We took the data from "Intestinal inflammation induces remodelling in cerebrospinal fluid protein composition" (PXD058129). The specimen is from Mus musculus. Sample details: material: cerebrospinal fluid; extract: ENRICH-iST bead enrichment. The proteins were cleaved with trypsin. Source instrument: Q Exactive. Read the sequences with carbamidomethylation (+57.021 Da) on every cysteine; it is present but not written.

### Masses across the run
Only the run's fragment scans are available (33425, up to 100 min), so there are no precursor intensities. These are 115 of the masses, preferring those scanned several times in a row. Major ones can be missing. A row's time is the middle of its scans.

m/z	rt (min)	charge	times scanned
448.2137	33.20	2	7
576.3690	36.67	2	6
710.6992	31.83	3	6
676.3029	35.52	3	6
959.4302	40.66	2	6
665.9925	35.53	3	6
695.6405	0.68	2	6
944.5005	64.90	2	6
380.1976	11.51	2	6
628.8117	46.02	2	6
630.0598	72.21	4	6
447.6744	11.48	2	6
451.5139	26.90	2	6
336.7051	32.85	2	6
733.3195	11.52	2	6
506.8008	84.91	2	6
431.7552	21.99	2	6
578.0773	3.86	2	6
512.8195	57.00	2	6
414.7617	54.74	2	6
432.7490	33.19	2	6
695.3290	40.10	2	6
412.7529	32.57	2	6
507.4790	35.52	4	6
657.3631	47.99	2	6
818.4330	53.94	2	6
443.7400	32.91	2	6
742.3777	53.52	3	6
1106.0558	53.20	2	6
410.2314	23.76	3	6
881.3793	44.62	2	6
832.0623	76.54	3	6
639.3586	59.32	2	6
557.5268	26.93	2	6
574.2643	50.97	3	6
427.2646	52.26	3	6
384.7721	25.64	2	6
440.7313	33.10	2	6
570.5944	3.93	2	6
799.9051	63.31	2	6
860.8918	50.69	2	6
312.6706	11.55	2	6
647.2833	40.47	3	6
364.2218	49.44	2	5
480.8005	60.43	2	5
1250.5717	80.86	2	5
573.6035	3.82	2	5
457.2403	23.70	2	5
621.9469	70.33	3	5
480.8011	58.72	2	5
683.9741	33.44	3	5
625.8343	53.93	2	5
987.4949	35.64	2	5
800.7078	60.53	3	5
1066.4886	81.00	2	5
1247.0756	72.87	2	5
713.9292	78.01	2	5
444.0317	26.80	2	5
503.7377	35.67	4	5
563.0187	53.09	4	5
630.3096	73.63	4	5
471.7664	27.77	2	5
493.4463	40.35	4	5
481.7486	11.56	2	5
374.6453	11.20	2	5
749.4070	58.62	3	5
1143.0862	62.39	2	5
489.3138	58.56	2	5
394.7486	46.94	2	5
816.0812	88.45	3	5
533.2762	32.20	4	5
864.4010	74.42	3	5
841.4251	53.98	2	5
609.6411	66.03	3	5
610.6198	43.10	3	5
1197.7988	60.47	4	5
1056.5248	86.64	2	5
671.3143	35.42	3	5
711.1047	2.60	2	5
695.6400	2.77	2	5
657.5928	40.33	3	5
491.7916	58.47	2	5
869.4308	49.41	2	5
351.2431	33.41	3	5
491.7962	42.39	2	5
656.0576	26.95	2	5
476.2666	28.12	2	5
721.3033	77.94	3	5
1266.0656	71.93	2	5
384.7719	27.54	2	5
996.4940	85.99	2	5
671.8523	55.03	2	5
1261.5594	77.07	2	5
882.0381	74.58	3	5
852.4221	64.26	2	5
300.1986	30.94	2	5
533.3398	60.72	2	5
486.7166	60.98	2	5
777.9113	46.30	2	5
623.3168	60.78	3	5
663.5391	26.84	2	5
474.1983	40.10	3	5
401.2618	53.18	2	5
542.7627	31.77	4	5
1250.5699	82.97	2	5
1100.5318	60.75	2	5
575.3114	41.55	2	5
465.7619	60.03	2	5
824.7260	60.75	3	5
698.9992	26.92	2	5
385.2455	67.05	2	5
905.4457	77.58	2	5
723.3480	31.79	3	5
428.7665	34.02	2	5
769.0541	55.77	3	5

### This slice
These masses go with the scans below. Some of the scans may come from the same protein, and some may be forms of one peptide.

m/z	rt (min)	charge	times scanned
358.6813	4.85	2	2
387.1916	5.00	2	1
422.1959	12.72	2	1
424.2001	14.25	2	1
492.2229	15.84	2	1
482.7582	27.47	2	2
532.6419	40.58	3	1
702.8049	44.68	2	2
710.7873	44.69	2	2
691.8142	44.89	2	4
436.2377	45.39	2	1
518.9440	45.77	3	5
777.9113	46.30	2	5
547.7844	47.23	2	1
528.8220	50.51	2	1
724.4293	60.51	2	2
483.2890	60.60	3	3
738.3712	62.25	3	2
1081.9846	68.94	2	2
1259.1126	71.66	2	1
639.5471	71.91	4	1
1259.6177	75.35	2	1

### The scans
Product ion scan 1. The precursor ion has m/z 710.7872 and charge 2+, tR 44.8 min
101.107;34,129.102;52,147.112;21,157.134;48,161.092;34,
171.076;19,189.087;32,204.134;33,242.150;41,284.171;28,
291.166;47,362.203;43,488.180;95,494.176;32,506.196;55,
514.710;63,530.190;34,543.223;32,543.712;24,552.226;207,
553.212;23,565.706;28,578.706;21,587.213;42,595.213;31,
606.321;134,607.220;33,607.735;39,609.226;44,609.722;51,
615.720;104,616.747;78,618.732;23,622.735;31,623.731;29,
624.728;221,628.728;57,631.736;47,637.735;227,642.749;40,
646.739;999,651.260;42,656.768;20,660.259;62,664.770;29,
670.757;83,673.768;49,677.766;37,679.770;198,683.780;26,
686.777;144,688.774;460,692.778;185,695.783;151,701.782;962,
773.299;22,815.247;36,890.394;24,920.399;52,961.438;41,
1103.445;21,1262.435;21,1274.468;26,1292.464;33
Interpreted peaks: 147.11: y1 +K | 204.13: y2 +G | 291.17: y3 +S | 362.20: y4 +A | 606.32: y6 +PF | 773.30: y7 +E(ca) | 1103.45: y10 +GSW | 552.23: y10 2+ | 616.75: y11 2+ +E | 660.26: y12 2+ +S | 189.09: b2 +TS | 815.25: b7 | 1274.47: b12 | 129.10: y1-H2O | 514.71: y9-H2O 2+ | 543.22: y10-H2O 2+ | 543.71: y10-NH3 2+ | 607.74: y11-H2O 2+ | 651.26: y12-H2O 2+ | 171.08: b2-H2O | 161.09: a2 | 701.78: precursor-H2O 2+ | 101.11: immonium K
Plausible peptides: {"TSEGSWEPFASGK + a calcium ion in place of two protons (+37.947 Da) (site open)": 0.90}

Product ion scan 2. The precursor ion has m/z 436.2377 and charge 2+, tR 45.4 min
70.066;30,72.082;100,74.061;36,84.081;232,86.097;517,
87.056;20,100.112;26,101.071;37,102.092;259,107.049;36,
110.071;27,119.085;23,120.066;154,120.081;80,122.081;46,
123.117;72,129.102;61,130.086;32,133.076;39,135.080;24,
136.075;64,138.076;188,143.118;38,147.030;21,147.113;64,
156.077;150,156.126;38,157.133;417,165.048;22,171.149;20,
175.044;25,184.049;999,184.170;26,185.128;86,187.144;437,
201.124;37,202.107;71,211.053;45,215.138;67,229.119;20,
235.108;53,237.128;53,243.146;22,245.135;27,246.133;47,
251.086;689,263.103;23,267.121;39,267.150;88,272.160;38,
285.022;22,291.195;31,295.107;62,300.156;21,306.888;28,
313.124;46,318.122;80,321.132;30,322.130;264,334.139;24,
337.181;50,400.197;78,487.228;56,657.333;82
Interpreted peaks: 156.08: y1 +H | 400.20: y3 +PF | 487.23: y4 +S | 657.33: y6 +GI | 215.14: b2 +TL | 272.16: b3 +G | 74.06: a1 | 187.14: a2 | 70.07: immonium P | 86.10: immonium L/I | 110.07: immonium H | 120.08: immonium F
Plausible peptides: {"TLGISPFH": 0.50}

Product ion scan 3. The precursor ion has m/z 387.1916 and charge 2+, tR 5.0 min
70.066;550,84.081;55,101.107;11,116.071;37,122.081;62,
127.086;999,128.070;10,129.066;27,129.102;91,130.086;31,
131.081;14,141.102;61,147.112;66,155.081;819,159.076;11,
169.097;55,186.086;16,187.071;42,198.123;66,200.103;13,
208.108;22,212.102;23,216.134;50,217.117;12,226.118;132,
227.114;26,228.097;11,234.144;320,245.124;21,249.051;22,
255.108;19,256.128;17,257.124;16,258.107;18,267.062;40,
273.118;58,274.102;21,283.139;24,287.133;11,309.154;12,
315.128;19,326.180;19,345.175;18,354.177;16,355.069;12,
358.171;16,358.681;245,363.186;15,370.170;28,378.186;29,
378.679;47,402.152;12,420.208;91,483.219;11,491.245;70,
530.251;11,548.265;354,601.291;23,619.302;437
Interpreted peaks: 147.11: y1 +K | 234.14: y2 +S | 363.19: y3 +E | 420.21: y4 +G | 491.25: y5 +A | 548.27: y6 +G | 619.30: y7 +A | 358.68: y8 2+ +P | 155.08: b2 +GP | 226.12: b3 +A | 283.14: b4 +G | 354.18: b5 +A | 129.10: y1-H2O | 130.09: y1-NH3 | 216.13: y2-H2O | 217.12: y2-NH3 | 345.18: y3-H2O | 530.25: y6-H2O | 601.29: y7-H2O | 208.11: b3-H2O | 127.09: a2 | 198.12: a3 | 326.18: a5 | 378.19: precursor-H2O 2+ | 378.68: precursor-NH3 2+ | 129.07: internal AG | 141.10: internal PA-CO | 159.08: internal GE-CO | 169.10: internal PA | 186.09: internal GAG | 187.07: internal GE | 200.10: internal AGA | 257.12: internal AGAG | 258.11: internal AGE | 274.10: internal GES | 315.13: internal GAGE | 483.22: internal PAGAGE | 70.07: immonium P | 84.08: immonium K-NH3 | 101.11: immonium K
Plausible peptides: {"GPAGAGESK": 0.99}

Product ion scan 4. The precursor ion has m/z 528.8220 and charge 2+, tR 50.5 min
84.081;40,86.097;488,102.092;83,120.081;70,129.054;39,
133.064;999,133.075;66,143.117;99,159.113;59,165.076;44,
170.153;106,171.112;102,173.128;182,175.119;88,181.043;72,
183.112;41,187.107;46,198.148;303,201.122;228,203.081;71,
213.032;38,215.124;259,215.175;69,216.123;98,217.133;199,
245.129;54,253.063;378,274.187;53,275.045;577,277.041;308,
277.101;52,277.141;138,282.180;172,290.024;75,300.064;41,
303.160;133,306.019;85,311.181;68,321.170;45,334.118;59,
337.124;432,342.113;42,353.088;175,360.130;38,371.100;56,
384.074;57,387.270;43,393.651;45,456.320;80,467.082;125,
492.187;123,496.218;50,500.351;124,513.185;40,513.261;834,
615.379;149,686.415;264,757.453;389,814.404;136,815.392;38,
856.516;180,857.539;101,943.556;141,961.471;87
Interpreted peaks: 175.12: y1 +R | 274.19: y2 +V | 387.27: y3 +I | 500.35: y4 +L | 615.38: y5 +D | 686.42: y6 +A | 757.45: y7 +A | 856.52: y8 +V | 943.56: y9 +S | 201.12: b2 +LS | 183.11: b2-H2O | 282.18: b3-H2O | 173.13: a2 | 86.10: immonium L/I
Plausible peptides: {"LSVAADLIVR": 0.99}

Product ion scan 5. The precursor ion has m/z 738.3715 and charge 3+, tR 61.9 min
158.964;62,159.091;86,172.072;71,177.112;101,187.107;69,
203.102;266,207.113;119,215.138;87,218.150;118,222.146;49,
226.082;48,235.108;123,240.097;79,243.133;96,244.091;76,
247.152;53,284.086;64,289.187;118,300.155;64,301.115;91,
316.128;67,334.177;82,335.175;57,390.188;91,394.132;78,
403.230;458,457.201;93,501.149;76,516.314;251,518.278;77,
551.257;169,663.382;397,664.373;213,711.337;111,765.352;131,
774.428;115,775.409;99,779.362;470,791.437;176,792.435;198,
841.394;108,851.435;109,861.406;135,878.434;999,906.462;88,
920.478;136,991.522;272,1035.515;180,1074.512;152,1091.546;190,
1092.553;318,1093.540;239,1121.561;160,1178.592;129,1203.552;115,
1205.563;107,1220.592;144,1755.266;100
Interpreted peaks: no assignments
Plausible peptides: no confident match

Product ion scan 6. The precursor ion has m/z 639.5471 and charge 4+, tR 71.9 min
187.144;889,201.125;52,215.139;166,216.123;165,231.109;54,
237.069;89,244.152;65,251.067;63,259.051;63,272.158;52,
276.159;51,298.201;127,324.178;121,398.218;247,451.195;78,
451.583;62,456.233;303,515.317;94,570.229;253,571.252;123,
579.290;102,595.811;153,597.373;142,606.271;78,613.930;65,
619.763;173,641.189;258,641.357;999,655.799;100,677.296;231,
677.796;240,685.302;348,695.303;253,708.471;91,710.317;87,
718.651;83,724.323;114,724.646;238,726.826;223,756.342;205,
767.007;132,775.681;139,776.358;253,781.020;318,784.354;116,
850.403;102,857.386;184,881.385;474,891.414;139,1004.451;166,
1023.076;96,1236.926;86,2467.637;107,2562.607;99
Interpreted peaks: 456.23: y4 | 571.25: y5 +D | 685.30: y6 +N | 756.34: y7 +A | 857.39: y8 +T | 1004.45: y9 +F | 613.93: y16 3+ | 695.30: y18 3+ +PF | 724.32: y19 3+ +S | 781.02: y21 3+ +GI | 215.14: b2 +TL | 272.16: b3 +G | 677.30: b12 2+ | 726.83: b13 2+ +V | 776.36: b14 2+ +V | 891.41: b16-H2O 2+ | 187.14: a2 | 677.80: b12 2+ M+1
Plausible peptides: {"TLGISPFHEFADVVFTANDSGHR and a potassium ion in place of a proton (+37.956 Da), position not fixed by the fragments": 0.90}

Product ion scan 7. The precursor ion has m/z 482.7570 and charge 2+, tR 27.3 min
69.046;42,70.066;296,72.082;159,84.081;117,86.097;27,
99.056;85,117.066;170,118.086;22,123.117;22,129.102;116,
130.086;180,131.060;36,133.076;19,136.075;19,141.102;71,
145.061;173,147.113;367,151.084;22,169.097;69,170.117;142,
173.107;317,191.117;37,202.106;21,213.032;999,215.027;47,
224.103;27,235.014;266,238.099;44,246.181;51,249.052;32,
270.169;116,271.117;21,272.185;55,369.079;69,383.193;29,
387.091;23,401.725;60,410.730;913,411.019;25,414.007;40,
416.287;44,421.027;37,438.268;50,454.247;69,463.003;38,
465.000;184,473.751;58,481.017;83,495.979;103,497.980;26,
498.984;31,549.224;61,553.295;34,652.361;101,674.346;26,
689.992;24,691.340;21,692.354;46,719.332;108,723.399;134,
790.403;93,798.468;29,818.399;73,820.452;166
Interpreted peaks: 147.11: y1 +K | 246.18: y2 +V | 416.29: y4 +VA | 553.30: y5 +D(na) | 652.36: y6 +V | 723.40: y7 +A | 820.45: y8 +P | 410.73: y8 2+ | 454.25: y9 2+ +S | 145.06: b2 +GS | 549.22: b6 | 719.33: b8 +VA | 818.40: b9 +V | 129.10: y1-H2O | 130.09: y1-NH3 | 401.73: y8-H2O 2+ | 224.10: b3-H2O | 117.07: a2 | 691.34: a8 | 790.40: a9 | 473.75: precursor-H2O 2+ | 141.10: internal PA-CO | 169.10: internal PA | 70.07: immonium P | 72.08: immonium V | 84.08: immonium K-NH3
Plausible peptides: {"GSPAVDVAVK and a sodium ion in place of a proton (+21.982 Da), position not fixed by the fragments": 0.90}

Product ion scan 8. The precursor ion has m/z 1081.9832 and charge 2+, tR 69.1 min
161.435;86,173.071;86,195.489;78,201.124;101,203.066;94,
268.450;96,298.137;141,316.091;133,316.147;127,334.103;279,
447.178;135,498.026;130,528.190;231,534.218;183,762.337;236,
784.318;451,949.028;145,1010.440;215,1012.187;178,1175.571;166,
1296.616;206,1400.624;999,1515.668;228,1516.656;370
Interpreted peaks: no assignments
Plausible peptides: none found

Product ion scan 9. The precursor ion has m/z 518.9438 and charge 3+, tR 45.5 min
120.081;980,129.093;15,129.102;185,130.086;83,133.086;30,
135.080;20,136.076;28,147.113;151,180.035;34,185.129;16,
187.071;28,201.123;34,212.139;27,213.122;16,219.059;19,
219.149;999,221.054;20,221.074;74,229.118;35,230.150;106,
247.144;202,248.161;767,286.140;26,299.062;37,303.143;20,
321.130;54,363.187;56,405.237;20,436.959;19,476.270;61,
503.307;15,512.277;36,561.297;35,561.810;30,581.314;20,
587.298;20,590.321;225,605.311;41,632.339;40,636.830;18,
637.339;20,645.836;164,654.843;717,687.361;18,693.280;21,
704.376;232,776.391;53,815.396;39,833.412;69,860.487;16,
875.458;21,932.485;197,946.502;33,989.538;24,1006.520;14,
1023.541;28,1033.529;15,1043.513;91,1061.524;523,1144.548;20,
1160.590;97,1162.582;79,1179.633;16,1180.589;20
Interpreted peaks: 147.11: y1 +K | 248.16: y2 +T | 363.19: y3 +D | 476.27: y4 +L | 605.31: y5 +E | 704.38: y6 +V | 860.49: y7 +R | 1023.54: y8 +Y | 512.28: y8 2+ | 561.81: y9 2+ +V | 1179.63: y10 +G | 590.32: y10 2+ | 654.84: y11 2+ +E | 247.14: b2 +FV | 129.10: y1-H2O | 130.09: y1-NH3 | 230.15: y2-H2O | 587.30: y5-H2O | 687.36: y6-NH3 | 1006.52: y8-NH3 | 581.31: y10-H2O 2+ | 645.84: y11-H2O 2+ | 219.15: a2 | 187.07: internal EG | 201.12: internal VE-CO | 229.12: internal VE | 286.14: internal VEG | 120.08: immonium F | 136.08: immonium Y
Plausible peptides: {"FVEGVYRVELDTK": 0.99}

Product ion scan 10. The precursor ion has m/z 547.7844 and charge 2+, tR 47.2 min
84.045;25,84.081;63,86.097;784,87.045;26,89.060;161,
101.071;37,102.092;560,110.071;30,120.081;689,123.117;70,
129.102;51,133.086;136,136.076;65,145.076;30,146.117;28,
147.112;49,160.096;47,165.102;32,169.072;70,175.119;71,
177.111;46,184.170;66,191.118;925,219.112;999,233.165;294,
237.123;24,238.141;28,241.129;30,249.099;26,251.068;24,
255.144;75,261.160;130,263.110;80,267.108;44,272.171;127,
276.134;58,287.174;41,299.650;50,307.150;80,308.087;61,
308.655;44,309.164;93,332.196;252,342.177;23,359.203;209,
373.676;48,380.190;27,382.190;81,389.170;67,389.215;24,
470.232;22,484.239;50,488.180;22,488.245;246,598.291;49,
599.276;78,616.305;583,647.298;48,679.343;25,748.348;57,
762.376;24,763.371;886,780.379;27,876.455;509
Interpreted peaks: 175.12: y1 +R | 272.17: y2 +P | 359.20: y3 +S | 488.25: y4 +E | 616.31: y5 +Q | 308.66: y5 2+ | 763.37: y6 +F | 382.19: y6 2+ | 876.46: y7 +L | 219.11: b2 +AF | 332.20: b3 +L | 255.14: y2-NH3 | 342.18: y3-NH3 | 470.23: y4-H2O | 598.29: y5-H2O | 599.28: y5-NH3 | 299.65: y5-H2O 2+ | 373.68: y6-NH3 2+ | 191.12: a2 | 233.17: internal FL-CO | 261.16: internal FL | 276.13: internal FQ | 389.22: internal LFQ | 84.05: immonium E-H2O | 86.10: immonium L/I | 101.07: immonium Q | 120.08: immonium F
Plausible peptides: {"AFLFQESPR": 0.99}

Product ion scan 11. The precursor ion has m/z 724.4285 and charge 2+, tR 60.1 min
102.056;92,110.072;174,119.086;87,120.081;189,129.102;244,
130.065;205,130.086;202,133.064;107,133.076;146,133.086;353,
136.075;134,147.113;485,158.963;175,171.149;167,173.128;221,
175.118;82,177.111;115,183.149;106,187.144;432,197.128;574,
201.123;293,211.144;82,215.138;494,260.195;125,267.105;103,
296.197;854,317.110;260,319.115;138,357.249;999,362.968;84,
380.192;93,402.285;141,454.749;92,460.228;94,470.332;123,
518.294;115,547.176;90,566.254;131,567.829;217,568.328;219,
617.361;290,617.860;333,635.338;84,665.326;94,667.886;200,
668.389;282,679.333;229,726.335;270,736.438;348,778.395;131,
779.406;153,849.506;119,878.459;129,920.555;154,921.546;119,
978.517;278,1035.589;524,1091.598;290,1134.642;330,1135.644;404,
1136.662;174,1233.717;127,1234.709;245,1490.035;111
Interpreted peaks: 147.11: y1 +K | 260.20: y2 +L | 357.25: y3 +P | 470.33: y4 +I | 736.44: y6 +HE | 849.51: y7 +L | 920.56: y8 +A | 1035.59: y9 +D | 518.29: y9 2+ | 1134.64: y10 +V | 567.83: y10 2+ | 1233.72: y11 +V | 617.36: y11 2+ | 667.89: y12 2+ +T | 215.14: b2 +IT | 978.52: b9 | 1091.60: b10 +I | 129.10: y1-H2O | 130.09: y1-NH3 | 197.13: b2-H2O | 296.20: b3-H2O | 187.14: a2 | 173.13: internal TV-CO | 183.15: internal IP-CO | 201.12: internal TV | 211.14: internal IP | 380.19: internal LHE | 102.06: immonium E | 110.07: immonium H | 568.33: y10 2+ M+1 | 617.86: y11 2+ M+1 | 668.39: y12 2+ M+1 | 1135.64: y10 M+1
Plausible peptides: {"ITVVDALHEIPLK": 0.99}

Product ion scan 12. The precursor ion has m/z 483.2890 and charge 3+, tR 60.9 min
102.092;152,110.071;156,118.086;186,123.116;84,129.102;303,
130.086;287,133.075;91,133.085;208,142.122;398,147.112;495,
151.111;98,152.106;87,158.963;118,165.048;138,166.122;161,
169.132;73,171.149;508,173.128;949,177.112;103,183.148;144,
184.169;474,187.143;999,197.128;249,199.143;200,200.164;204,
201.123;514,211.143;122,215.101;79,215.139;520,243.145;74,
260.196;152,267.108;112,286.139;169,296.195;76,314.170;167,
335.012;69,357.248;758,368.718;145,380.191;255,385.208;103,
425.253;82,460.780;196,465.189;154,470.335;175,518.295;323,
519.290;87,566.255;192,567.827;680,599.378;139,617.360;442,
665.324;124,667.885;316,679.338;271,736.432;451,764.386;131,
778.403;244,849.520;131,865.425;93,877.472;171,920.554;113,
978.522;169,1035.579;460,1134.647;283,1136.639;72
The same neutral mass as scan 11, at another charge. The peaks in common include that scan's y7, y8, y9, y9 2+, y10, y10 2+, y11 2+ and y12 2+.
Interpreted peaks: 147.11: y1 +K | 260.20: y2 +L | 357.25: y3 +P | 470.34: y4 +I | 599.38: y5 +E | 736.43: y6 +H | 368.72: y6 2+ | 849.52: y7 +L | 920.55: y8 +A | 460.78: y8 2+ | 1035.58: y9 +D | 518.30: y9 2+ | 1134.65: y10 +V | 567.83: y10 2+ | 617.36: y11 2+ +V | 667.89: y12 2+ +T | 215.14: b2 +IT | 978.52: b9 | 129.10: y1-H2O | 130.09: y1-NH3 | 197.13: b2-H2O | 296.20: b3-H2O | 187.14: a2 | 171.15: internal VV-CO | 173.13: internal TV-CO | 183.15: internal IP-CO | 199.14: internal VV | 201.12: internal TV | 211.14: internal IP | 215.10: internal VD | 267.11: internal HE | 286.14: internal VDA | 314.17: internal VVD | 380.19: internal LHE | 385.21: internal VVDA | 110.07: immonium H
Plausible peptides: {"ITVVDALHEIPLK": 0.99}

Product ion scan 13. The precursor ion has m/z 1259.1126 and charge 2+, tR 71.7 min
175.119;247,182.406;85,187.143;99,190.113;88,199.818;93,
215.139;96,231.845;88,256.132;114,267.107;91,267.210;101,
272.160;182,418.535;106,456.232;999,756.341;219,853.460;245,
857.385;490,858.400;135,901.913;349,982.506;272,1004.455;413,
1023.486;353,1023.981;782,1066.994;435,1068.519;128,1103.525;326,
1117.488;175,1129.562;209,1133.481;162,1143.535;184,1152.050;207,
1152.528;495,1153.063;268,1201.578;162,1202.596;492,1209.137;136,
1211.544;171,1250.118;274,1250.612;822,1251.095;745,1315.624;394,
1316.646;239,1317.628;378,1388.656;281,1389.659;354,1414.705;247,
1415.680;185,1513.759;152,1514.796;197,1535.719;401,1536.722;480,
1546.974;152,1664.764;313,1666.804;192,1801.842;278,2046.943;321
Compared with scan 6, the neutral mass is about 37.95 Da lighter. Shared peaks include that scan's b2, b3, y4, y7, y8 and y9.
Interpreted peaks: 175.12: y1 +R | 456.23: y4 +SGH | 756.34: y7 +AND | 857.39: y8 +T | 1004.46: y9 +F | 1103.53: y10 +V | 1202.60: y11 +V | 1317.63: y12 +D | 1388.66: y13 +A | 1535.72: y14 +F | 1664.76: y15 +E | 1801.84: y16 +H | 1023.49: y18 2+ +PF | 1066.99: y19 2+ +S | 1152.05: y21 2+ +GI | 215.14: b2 +TL | 272.16: b3 +G | 853.46: b8 | 982.51: b9 +E | 1129.56: b10 +F | 1315.62: b12 +AD | 1414.71: b13 +V | 1513.76: b14 +V | 1143.54: y21-NH3 2+ | 187.14: a2 | 1250.12: precursor-H2O 2+ | 1250.61: precursor-NH3 2+ | 267.11: internal HE | 1023.98: y18 2+ M+1 | 1389.66: y13 M+1 | 1536.72: y14 M+1
Plausible peptides: {"TLGISPFHEFADVVFTANDSGHR": 0.99}

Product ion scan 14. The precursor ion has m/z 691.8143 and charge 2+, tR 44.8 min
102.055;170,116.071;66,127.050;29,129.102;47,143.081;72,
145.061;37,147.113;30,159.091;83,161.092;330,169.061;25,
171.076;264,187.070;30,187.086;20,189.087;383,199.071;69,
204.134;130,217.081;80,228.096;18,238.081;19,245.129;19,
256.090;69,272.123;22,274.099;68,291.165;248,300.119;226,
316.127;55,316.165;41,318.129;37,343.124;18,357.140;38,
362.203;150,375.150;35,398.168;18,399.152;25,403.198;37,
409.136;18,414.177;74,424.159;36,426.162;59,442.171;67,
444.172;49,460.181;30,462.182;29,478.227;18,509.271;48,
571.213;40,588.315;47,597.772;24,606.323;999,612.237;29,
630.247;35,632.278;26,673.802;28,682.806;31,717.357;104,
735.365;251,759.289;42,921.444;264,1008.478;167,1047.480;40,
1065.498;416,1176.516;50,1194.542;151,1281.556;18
Relative to scan 1, this peptide measures about 37.95 Da lighter. The peaks in common include scan 1's b2, y1, y2, y3, y4 and y6. Shifted by that mass, divided by the ion's charge: scan 1's y7 to 735.37, y10 to 1065.50, y11 2+ to 597.77.
Interpreted peaks: 147.11: y1 +K | 204.13: y2 +G | 291.17: y3 +S | 362.20: y4 +A | 509.27: y5 +F | 606.32: y6 +P | 735.37: y7 +E | 921.44: y8 +W | 1008.48: y9 +S | 1065.50: y10 +G | 1194.54: y11 +E | 597.77: y11 2+ | 189.09: b2 +TS | 318.13: b3 +E | 375.15: b4 +G | 462.18: b5 +S | 129.10: y1-H2O | 588.32: y6-H2O | 717.36: y7-H2O | 1047.48: y10-H2O | 632.28: y12-H2O 2+ | 171.08: b2-H2O | 300.12: b3-H2O | 357.14: b4-H2O | 444.17: b5-H2O | 630.25: b6-H2O | 759.29: b7-H2O | 161.09: a2 | 682.81: precursor-H2O 2+ | 127.05: internal GS-H2O | 145.06: internal GS | 169.06: internal EG-H2O | 187.07: internal EG | 199.07: internal SE-H2O | 217.08: internal SE | 245.13: internal PF | 316.13: internal WE | 316.17: internal PFA | 403.20: internal PFAS | 460.18: internal EGSW | 102.06: immonium E | 159.09: immonium W
Plausible peptides: {"TSEGSWEPFASGK": 0.99}

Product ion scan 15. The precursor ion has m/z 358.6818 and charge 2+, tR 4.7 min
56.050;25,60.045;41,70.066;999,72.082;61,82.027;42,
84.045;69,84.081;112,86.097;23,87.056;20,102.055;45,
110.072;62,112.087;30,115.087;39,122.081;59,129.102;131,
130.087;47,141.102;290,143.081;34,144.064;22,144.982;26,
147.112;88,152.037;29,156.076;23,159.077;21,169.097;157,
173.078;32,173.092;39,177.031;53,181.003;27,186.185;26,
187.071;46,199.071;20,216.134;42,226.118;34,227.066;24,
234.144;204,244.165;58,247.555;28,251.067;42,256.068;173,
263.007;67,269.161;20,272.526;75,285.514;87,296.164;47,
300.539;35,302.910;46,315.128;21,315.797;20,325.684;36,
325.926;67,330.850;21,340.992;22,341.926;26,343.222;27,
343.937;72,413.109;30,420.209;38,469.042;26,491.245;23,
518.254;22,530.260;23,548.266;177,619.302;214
Compared with scan 3, this peptide measures about 57.02 Da lighter. Shared peaks include scan 3's y1, y2, y4, y5, y6 and y7. Moved by the same mass: that scan's b3 to 169.10 (b2 here), b4 to 226.12 (b3 here).
Interpreted peaks: 147.11: y1 +K | 234.14: y2 +S | 420.21: y4 +GE | 491.25: y5 +A | 548.27: y6 +G | 619.30: y7 +A | 169.10: b2 +PA | 226.12: b3 +G | 129.10: y1-H2O | 130.09: y1-NH3 | 216.13: y2-H2O | 530.26: y6-H2O | 141.10: a2 | 159.08: internal GE-CO | 187.07: internal GE | 315.13: internal GAGE | 60.05: immonium S | 70.07: immonium P | 84.05: immonium E-H2O | 84.08: immonium K-NH3 | 102.06: immonium E
Plausible peptides: {"PAGAGESK": 0.99}

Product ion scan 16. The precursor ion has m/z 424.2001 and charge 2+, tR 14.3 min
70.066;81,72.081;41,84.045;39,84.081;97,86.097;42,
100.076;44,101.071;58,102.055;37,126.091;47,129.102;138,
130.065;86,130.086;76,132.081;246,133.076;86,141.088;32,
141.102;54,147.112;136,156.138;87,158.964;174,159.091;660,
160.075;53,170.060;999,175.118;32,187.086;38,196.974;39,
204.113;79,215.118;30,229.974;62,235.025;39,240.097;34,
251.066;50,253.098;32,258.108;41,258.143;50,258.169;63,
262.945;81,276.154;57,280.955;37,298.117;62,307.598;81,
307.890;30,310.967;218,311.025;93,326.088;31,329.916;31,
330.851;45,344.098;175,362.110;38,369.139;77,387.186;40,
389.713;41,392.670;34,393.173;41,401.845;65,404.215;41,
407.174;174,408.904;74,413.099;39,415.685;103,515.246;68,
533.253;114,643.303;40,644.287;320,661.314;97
Interpreted peaks: 147.11: y1 +K | 276.15: y2 +E | 404.22: y4 +GA | 533.25: y5 +E | 661.31: y6 +Q | 129.10: y1-H2O | 130.09: y1-NH3 | 258.14: y2-H2O | 387.19: y4-NH3 | 515.25: y5-H2O | 643.30: y6-H2O | 644.29: y6-NH3 | 298.12: b2-NH3 | 415.69: precursor-NH3 2+ | 240.10: internal EGA-H2O | 258.11: internal EGA | 84.05: immonium E-H2O | 84.08: immonium K-NH3 | 101.07: immonium Q | 102.06: immonium E | 159.09: immonium W
Plausible peptides: {"WQEGAEK": 0.99}

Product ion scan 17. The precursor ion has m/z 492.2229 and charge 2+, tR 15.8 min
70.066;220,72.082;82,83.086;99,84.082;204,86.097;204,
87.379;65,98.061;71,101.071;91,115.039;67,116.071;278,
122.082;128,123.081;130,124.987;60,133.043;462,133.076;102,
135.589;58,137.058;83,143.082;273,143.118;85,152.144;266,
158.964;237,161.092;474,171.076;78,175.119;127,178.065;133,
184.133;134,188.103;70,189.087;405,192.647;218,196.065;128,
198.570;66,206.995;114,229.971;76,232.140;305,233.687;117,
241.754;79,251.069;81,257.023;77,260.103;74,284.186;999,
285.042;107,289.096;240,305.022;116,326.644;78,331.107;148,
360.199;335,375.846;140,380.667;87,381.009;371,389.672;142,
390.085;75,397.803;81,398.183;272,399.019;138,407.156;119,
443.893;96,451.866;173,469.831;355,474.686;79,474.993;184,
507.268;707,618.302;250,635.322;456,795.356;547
Interpreted peaks: 175.12: y1 +R | 232.14: y2 +G | 360.20: y3 +Q | 507.27: y4 +F | 635.32: y5 +Q | 795.36: y6 +C | 398.18: y6 2+ | 189.09: b2 +ST | 618.30: y5-NH3 | 389.67: y6-NH3 2+ | 171.08: b2-H2O | 331.11: b3-H2O | 161.09: a2 | 101.07: immonium Q | 133.04: immonium C(cam)
Plausible peptides: {"STCQFQGR": 0.99}

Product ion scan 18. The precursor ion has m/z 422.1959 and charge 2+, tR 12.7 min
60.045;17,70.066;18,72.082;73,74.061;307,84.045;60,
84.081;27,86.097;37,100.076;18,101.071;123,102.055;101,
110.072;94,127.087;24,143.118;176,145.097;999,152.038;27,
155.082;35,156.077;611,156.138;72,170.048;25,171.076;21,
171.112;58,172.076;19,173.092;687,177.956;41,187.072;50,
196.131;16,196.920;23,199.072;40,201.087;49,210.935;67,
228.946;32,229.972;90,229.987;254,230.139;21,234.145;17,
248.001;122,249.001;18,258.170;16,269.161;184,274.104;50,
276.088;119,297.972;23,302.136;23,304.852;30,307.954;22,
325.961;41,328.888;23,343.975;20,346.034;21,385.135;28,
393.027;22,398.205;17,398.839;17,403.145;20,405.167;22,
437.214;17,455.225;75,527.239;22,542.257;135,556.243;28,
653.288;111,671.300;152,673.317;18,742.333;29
Interpreted peaks: 156.08: y1 +H | 269.16: y2 +L | 398.21: y3 +E | 455.23: y4 +G | 542.26: y5 +S | 671.30: y6 +E | 742.33: y7 +A | 173.09: b2 +TA | 302.14: b3 +E | 437.21: y4-H2O | 653.29: y6-H2O | 155.08: b2-H2O | 74.06: a1 | 145.10: a2 | 187.07: internal GE | 201.09: internal AE | 274.10: internal ESG | 403.15: internal ESGE | 60.05: immonium S | 84.05: immonium E-H2O | 86.10: immonium L/I | 102.06: immonium E | 110.07: immonium H
Plausible peptides: {"TAESGELH": 0.99}

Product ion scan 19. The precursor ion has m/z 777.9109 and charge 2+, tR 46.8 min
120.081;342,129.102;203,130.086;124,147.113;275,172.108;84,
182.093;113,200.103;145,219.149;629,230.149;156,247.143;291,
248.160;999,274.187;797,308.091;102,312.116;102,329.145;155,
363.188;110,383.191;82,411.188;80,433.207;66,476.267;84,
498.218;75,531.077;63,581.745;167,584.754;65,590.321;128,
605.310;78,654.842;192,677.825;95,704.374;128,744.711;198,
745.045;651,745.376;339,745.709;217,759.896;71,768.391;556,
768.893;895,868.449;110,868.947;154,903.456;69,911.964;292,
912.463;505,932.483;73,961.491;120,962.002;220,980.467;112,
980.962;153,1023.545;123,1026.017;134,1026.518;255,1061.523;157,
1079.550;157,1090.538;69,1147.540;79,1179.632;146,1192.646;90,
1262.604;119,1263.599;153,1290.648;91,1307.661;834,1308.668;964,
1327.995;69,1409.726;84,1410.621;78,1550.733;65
Same neutral mass as scan 9, at another charge. Shared peaks include that scan's y3, y4, y5, y6, y8, y10, y10 2+ and y11 2+.
Interpreted peaks: 147.11: y1 +K | 248.16: y2 +T | 363.19: y3 +D | 476.27: y4 +L | 605.31: y5 +E | 704.37: y6 +V | 1023.55: y8 +YR | 1179.63: y10 +GV | 590.32: y10 2+ | 1308.67: y11 +E | 654.84: y11 2+ | 247.14: b2 +FV | 433.21: b4 +EG | 1079.55: b9 | 1192.65: b10 +L | 1307.66: b11 +D | 129.10: y1-H2O | 130.09: y1-NH3 | 230.15: y2-H2O | 1290.65: b11-NH3 | 219.15: a2 | 120.08: immonium F
Plausible peptides: {"FVEGVYRVELDTK": 0.99}

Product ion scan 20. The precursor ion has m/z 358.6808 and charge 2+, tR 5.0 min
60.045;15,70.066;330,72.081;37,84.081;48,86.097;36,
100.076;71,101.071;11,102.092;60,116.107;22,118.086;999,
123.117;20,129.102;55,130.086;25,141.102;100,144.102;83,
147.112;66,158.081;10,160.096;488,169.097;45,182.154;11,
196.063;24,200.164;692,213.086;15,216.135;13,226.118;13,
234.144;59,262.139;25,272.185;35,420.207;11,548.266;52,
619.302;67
The same precursor as scan 15 and at about the same time. The peaks in common include that scan's b2, b3, y1, y2, y4, y6 and y7.
Interpreted peaks: 147.11: y1 +K | 234.14: y2 +S | 420.21: y4 +GE | 548.27: y6 +GA | 619.30: y7 +A | 169.10: b2 +PA | 226.12: b3 +G | 129.10: y1-H2O | 130.09: y1-NH3 | 216.14: y2-H2O | 141.10: a2 | 60.05: immonium S | 70.07: immonium P | 84.08: immonium K-NH3
Plausible peptides: {"PAGAGESK": 0.95}

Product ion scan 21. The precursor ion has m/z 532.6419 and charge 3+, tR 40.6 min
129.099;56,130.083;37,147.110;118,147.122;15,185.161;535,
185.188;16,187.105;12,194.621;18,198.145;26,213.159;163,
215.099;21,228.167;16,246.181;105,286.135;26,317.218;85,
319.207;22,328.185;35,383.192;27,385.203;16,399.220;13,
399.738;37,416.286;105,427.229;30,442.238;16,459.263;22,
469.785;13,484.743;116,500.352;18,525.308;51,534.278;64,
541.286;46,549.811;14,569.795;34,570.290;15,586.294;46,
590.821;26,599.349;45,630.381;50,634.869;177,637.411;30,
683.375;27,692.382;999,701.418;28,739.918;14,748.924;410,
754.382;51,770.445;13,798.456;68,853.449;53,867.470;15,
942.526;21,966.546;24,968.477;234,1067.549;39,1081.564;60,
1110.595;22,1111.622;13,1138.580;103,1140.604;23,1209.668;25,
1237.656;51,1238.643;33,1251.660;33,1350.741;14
Against scan 7, this peptide measures about 631.40 Da heavier. Recurring here: that scan's y2 and y4. Shifted by that mass: that scan's b8 to 1350.74 (b14 here).
Interpreted peaks: 246.18: y2 +VK | 317.22: y3 +A | 416.29: y4 +V | 630.38: y6 +VD | 701.42: y7 +A | 399.74: y8 2+ +P | 942.53: y10 +GS | 549.81: y11 2+ +R | 599.35: y12 2+ +V | 634.87: y13 2+ +A | 692.38: y14 2+ +D | 748.92: y15 2+ +L | 213.16: b2 +VL | 328.19: b3 +D | 399.22: b4 +A | 590.82: b12 2+ | 1350.74: b14 +VA | 683.38: y14-H2O 2+ | 739.92: y15-H2O 2+ | 798.46: precursor 2+ | 383.19: internal PAVD | 442.24: internal DAVR
Plausible peptides: {"VLDAVRGSPAVDVAVK": 0.98}

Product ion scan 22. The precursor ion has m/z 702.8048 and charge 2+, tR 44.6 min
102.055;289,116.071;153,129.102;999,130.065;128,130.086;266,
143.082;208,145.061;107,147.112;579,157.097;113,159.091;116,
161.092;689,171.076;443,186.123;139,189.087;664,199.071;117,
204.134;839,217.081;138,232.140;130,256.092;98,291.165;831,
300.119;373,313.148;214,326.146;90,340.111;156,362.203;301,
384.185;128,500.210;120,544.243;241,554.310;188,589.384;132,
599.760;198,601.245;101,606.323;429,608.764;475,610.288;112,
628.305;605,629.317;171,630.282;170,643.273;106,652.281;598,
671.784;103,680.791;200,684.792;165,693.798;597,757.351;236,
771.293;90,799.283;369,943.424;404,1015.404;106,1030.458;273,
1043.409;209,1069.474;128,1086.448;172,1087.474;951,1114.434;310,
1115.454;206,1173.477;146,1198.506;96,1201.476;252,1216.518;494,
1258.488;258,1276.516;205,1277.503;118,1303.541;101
Against scan 14, this peptide measures about 21.98 Da heavier. The peaks in common include that scan's b2, y1, y2, y3, y4 and y6. Shifted by that mass: scan 14's y7 to 757.35, y8 to 943.42, y9 to 1030.46, y10 to 1087.47, y11 to 1216.52.
Interpreted peaks: 147.11: y1 +K | 204.13: y2 +G | 291.17: y3 +S | 362.20: y4 +A | 606.32: y6 +PF | 757.35: y7 +E(na) | 943.42: y8 +W | 1030.46: y9 +S | 1087.47: y10 +G | 544.24: y10 2+ | 1216.52: y11 +E | 608.76: y11 2+ | 1303.54: y12 +S | 652.28: y12 2+ | 189.09: b2 +TS | 799.28: b7 | 1043.41: b9 +PF | 1114.43: b10 +A | 1201.48: b11 +S | 1258.49: b12 +G | 129.10: y1-H2O | 130.09: y1-NH3 | 186.12: y2-H2O | 1069.47: y10-H2O | 1198.51: y11-H2O | 599.76: y11-H2O 2+ | 643.27: y12-H2O 2+ | 171.08: b2-H2O | 300.12: b3-H2O | 161.09: a2 | 771.29: a7 | 1015.40: a9 | 1086.45: a10 | 1173.48: a11 | 693.80: precursor-H2O 2+ | 145.06: internal GS | 199.07: internal SE-H2O | 217.08: internal SE | 102.06: immonium E | 159.09: immonium W
Plausible peptides: {"TSEGSWEPFASGK with a sodium ion in place of a proton (+21.982 Da) (unlocalised)": 0.90}

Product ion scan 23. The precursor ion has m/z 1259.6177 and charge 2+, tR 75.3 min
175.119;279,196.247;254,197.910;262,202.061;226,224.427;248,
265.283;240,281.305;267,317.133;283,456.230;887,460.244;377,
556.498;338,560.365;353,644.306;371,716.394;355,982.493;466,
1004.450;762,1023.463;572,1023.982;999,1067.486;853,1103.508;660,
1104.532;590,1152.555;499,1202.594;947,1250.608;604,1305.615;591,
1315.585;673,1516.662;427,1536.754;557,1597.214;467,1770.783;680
Interpreted peaks: 175.12: y1 +R | 456.23: y4 +SGH | 1004.45: y9 | 1103.51: y10 +V | 1202.59: y11 +V | 1023.46: y18 2+ | 716.39: b7 | 982.49: b9 +HE | 1250.61: precursor-NH3 2+
Plausible peptides: {"TLGISPFHEFADVVFTANDSGHR at M+1": 0.90}

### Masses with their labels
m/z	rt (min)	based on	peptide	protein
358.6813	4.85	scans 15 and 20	PAGAGESK	Ttr
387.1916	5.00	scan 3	GPAGAGESK	Ttr
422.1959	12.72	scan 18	TAESGELH	Ttr
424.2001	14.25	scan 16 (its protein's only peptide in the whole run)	WQEGAEK	Rhbdf2 (rests on one peptide)
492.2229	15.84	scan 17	STCQFQGR	Nell2
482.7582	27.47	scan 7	GSPAVDVAVK and a sodium ion in place of a proton (+21.982 Da), position not fixed by the fragments	Ttr
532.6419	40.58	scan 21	VLDAVRGSPAVDVAVK	Ttr
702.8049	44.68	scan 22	TSEGSWEPFASGK + a sodium ion in place of a proton (+21.982 Da) (site open)	Ttr
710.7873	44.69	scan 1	TSEGSWEPFASGK, carrying a calcium ion in place of two protons (+37.947 Da) at an undetermined site	Ttr
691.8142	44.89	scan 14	TSEGSWEPFASGK	Ttr
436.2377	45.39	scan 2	TLGISPFH (only a guess)	Ttr, if the peptide is right
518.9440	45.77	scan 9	FVEGVYRVELDTK	Ttr
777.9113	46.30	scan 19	FVEGVYRVELDTK	Ttr
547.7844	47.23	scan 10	AFLFQESPR	Nell2
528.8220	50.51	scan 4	LSVAADLIVR	Cntn4
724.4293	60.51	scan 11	ITVVDALHEIPLK	Igfbp7
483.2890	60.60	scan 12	ITVVDALHEIPLK	Igfbp7
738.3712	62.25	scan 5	unknown	-
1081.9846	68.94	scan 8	unknown	-
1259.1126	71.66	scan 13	TLGISPFHEFADVVFTANDSGHR	Ttr
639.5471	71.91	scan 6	TLGISPFHEFADVVFTANDSGHR, carrying a potassium ion in place of a proton (+37.956 Da) at an undetermined site	Ttr
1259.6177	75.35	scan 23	TLGISPFHEFADVVFTANDSGHR at M+1	Ttr

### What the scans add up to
- Scans 1, 3, 6, 7, 9, 13, 14, 15, 18, 19, 20, 21, 22 and 23: 8 peptides of Transthyretin (Ttr, P07309). These scans cover residues 21-29, 36-51, 56-76, 84-96 and 101-123 of its 147 residues. Scan 2 may belong here too.
- Scans 10 and 17: 2 peptides of Protein kinase C-binding protein NELL2 (Nell2, Q61220). These scans cover residues 60-68 and 335-342 of its 819 residues.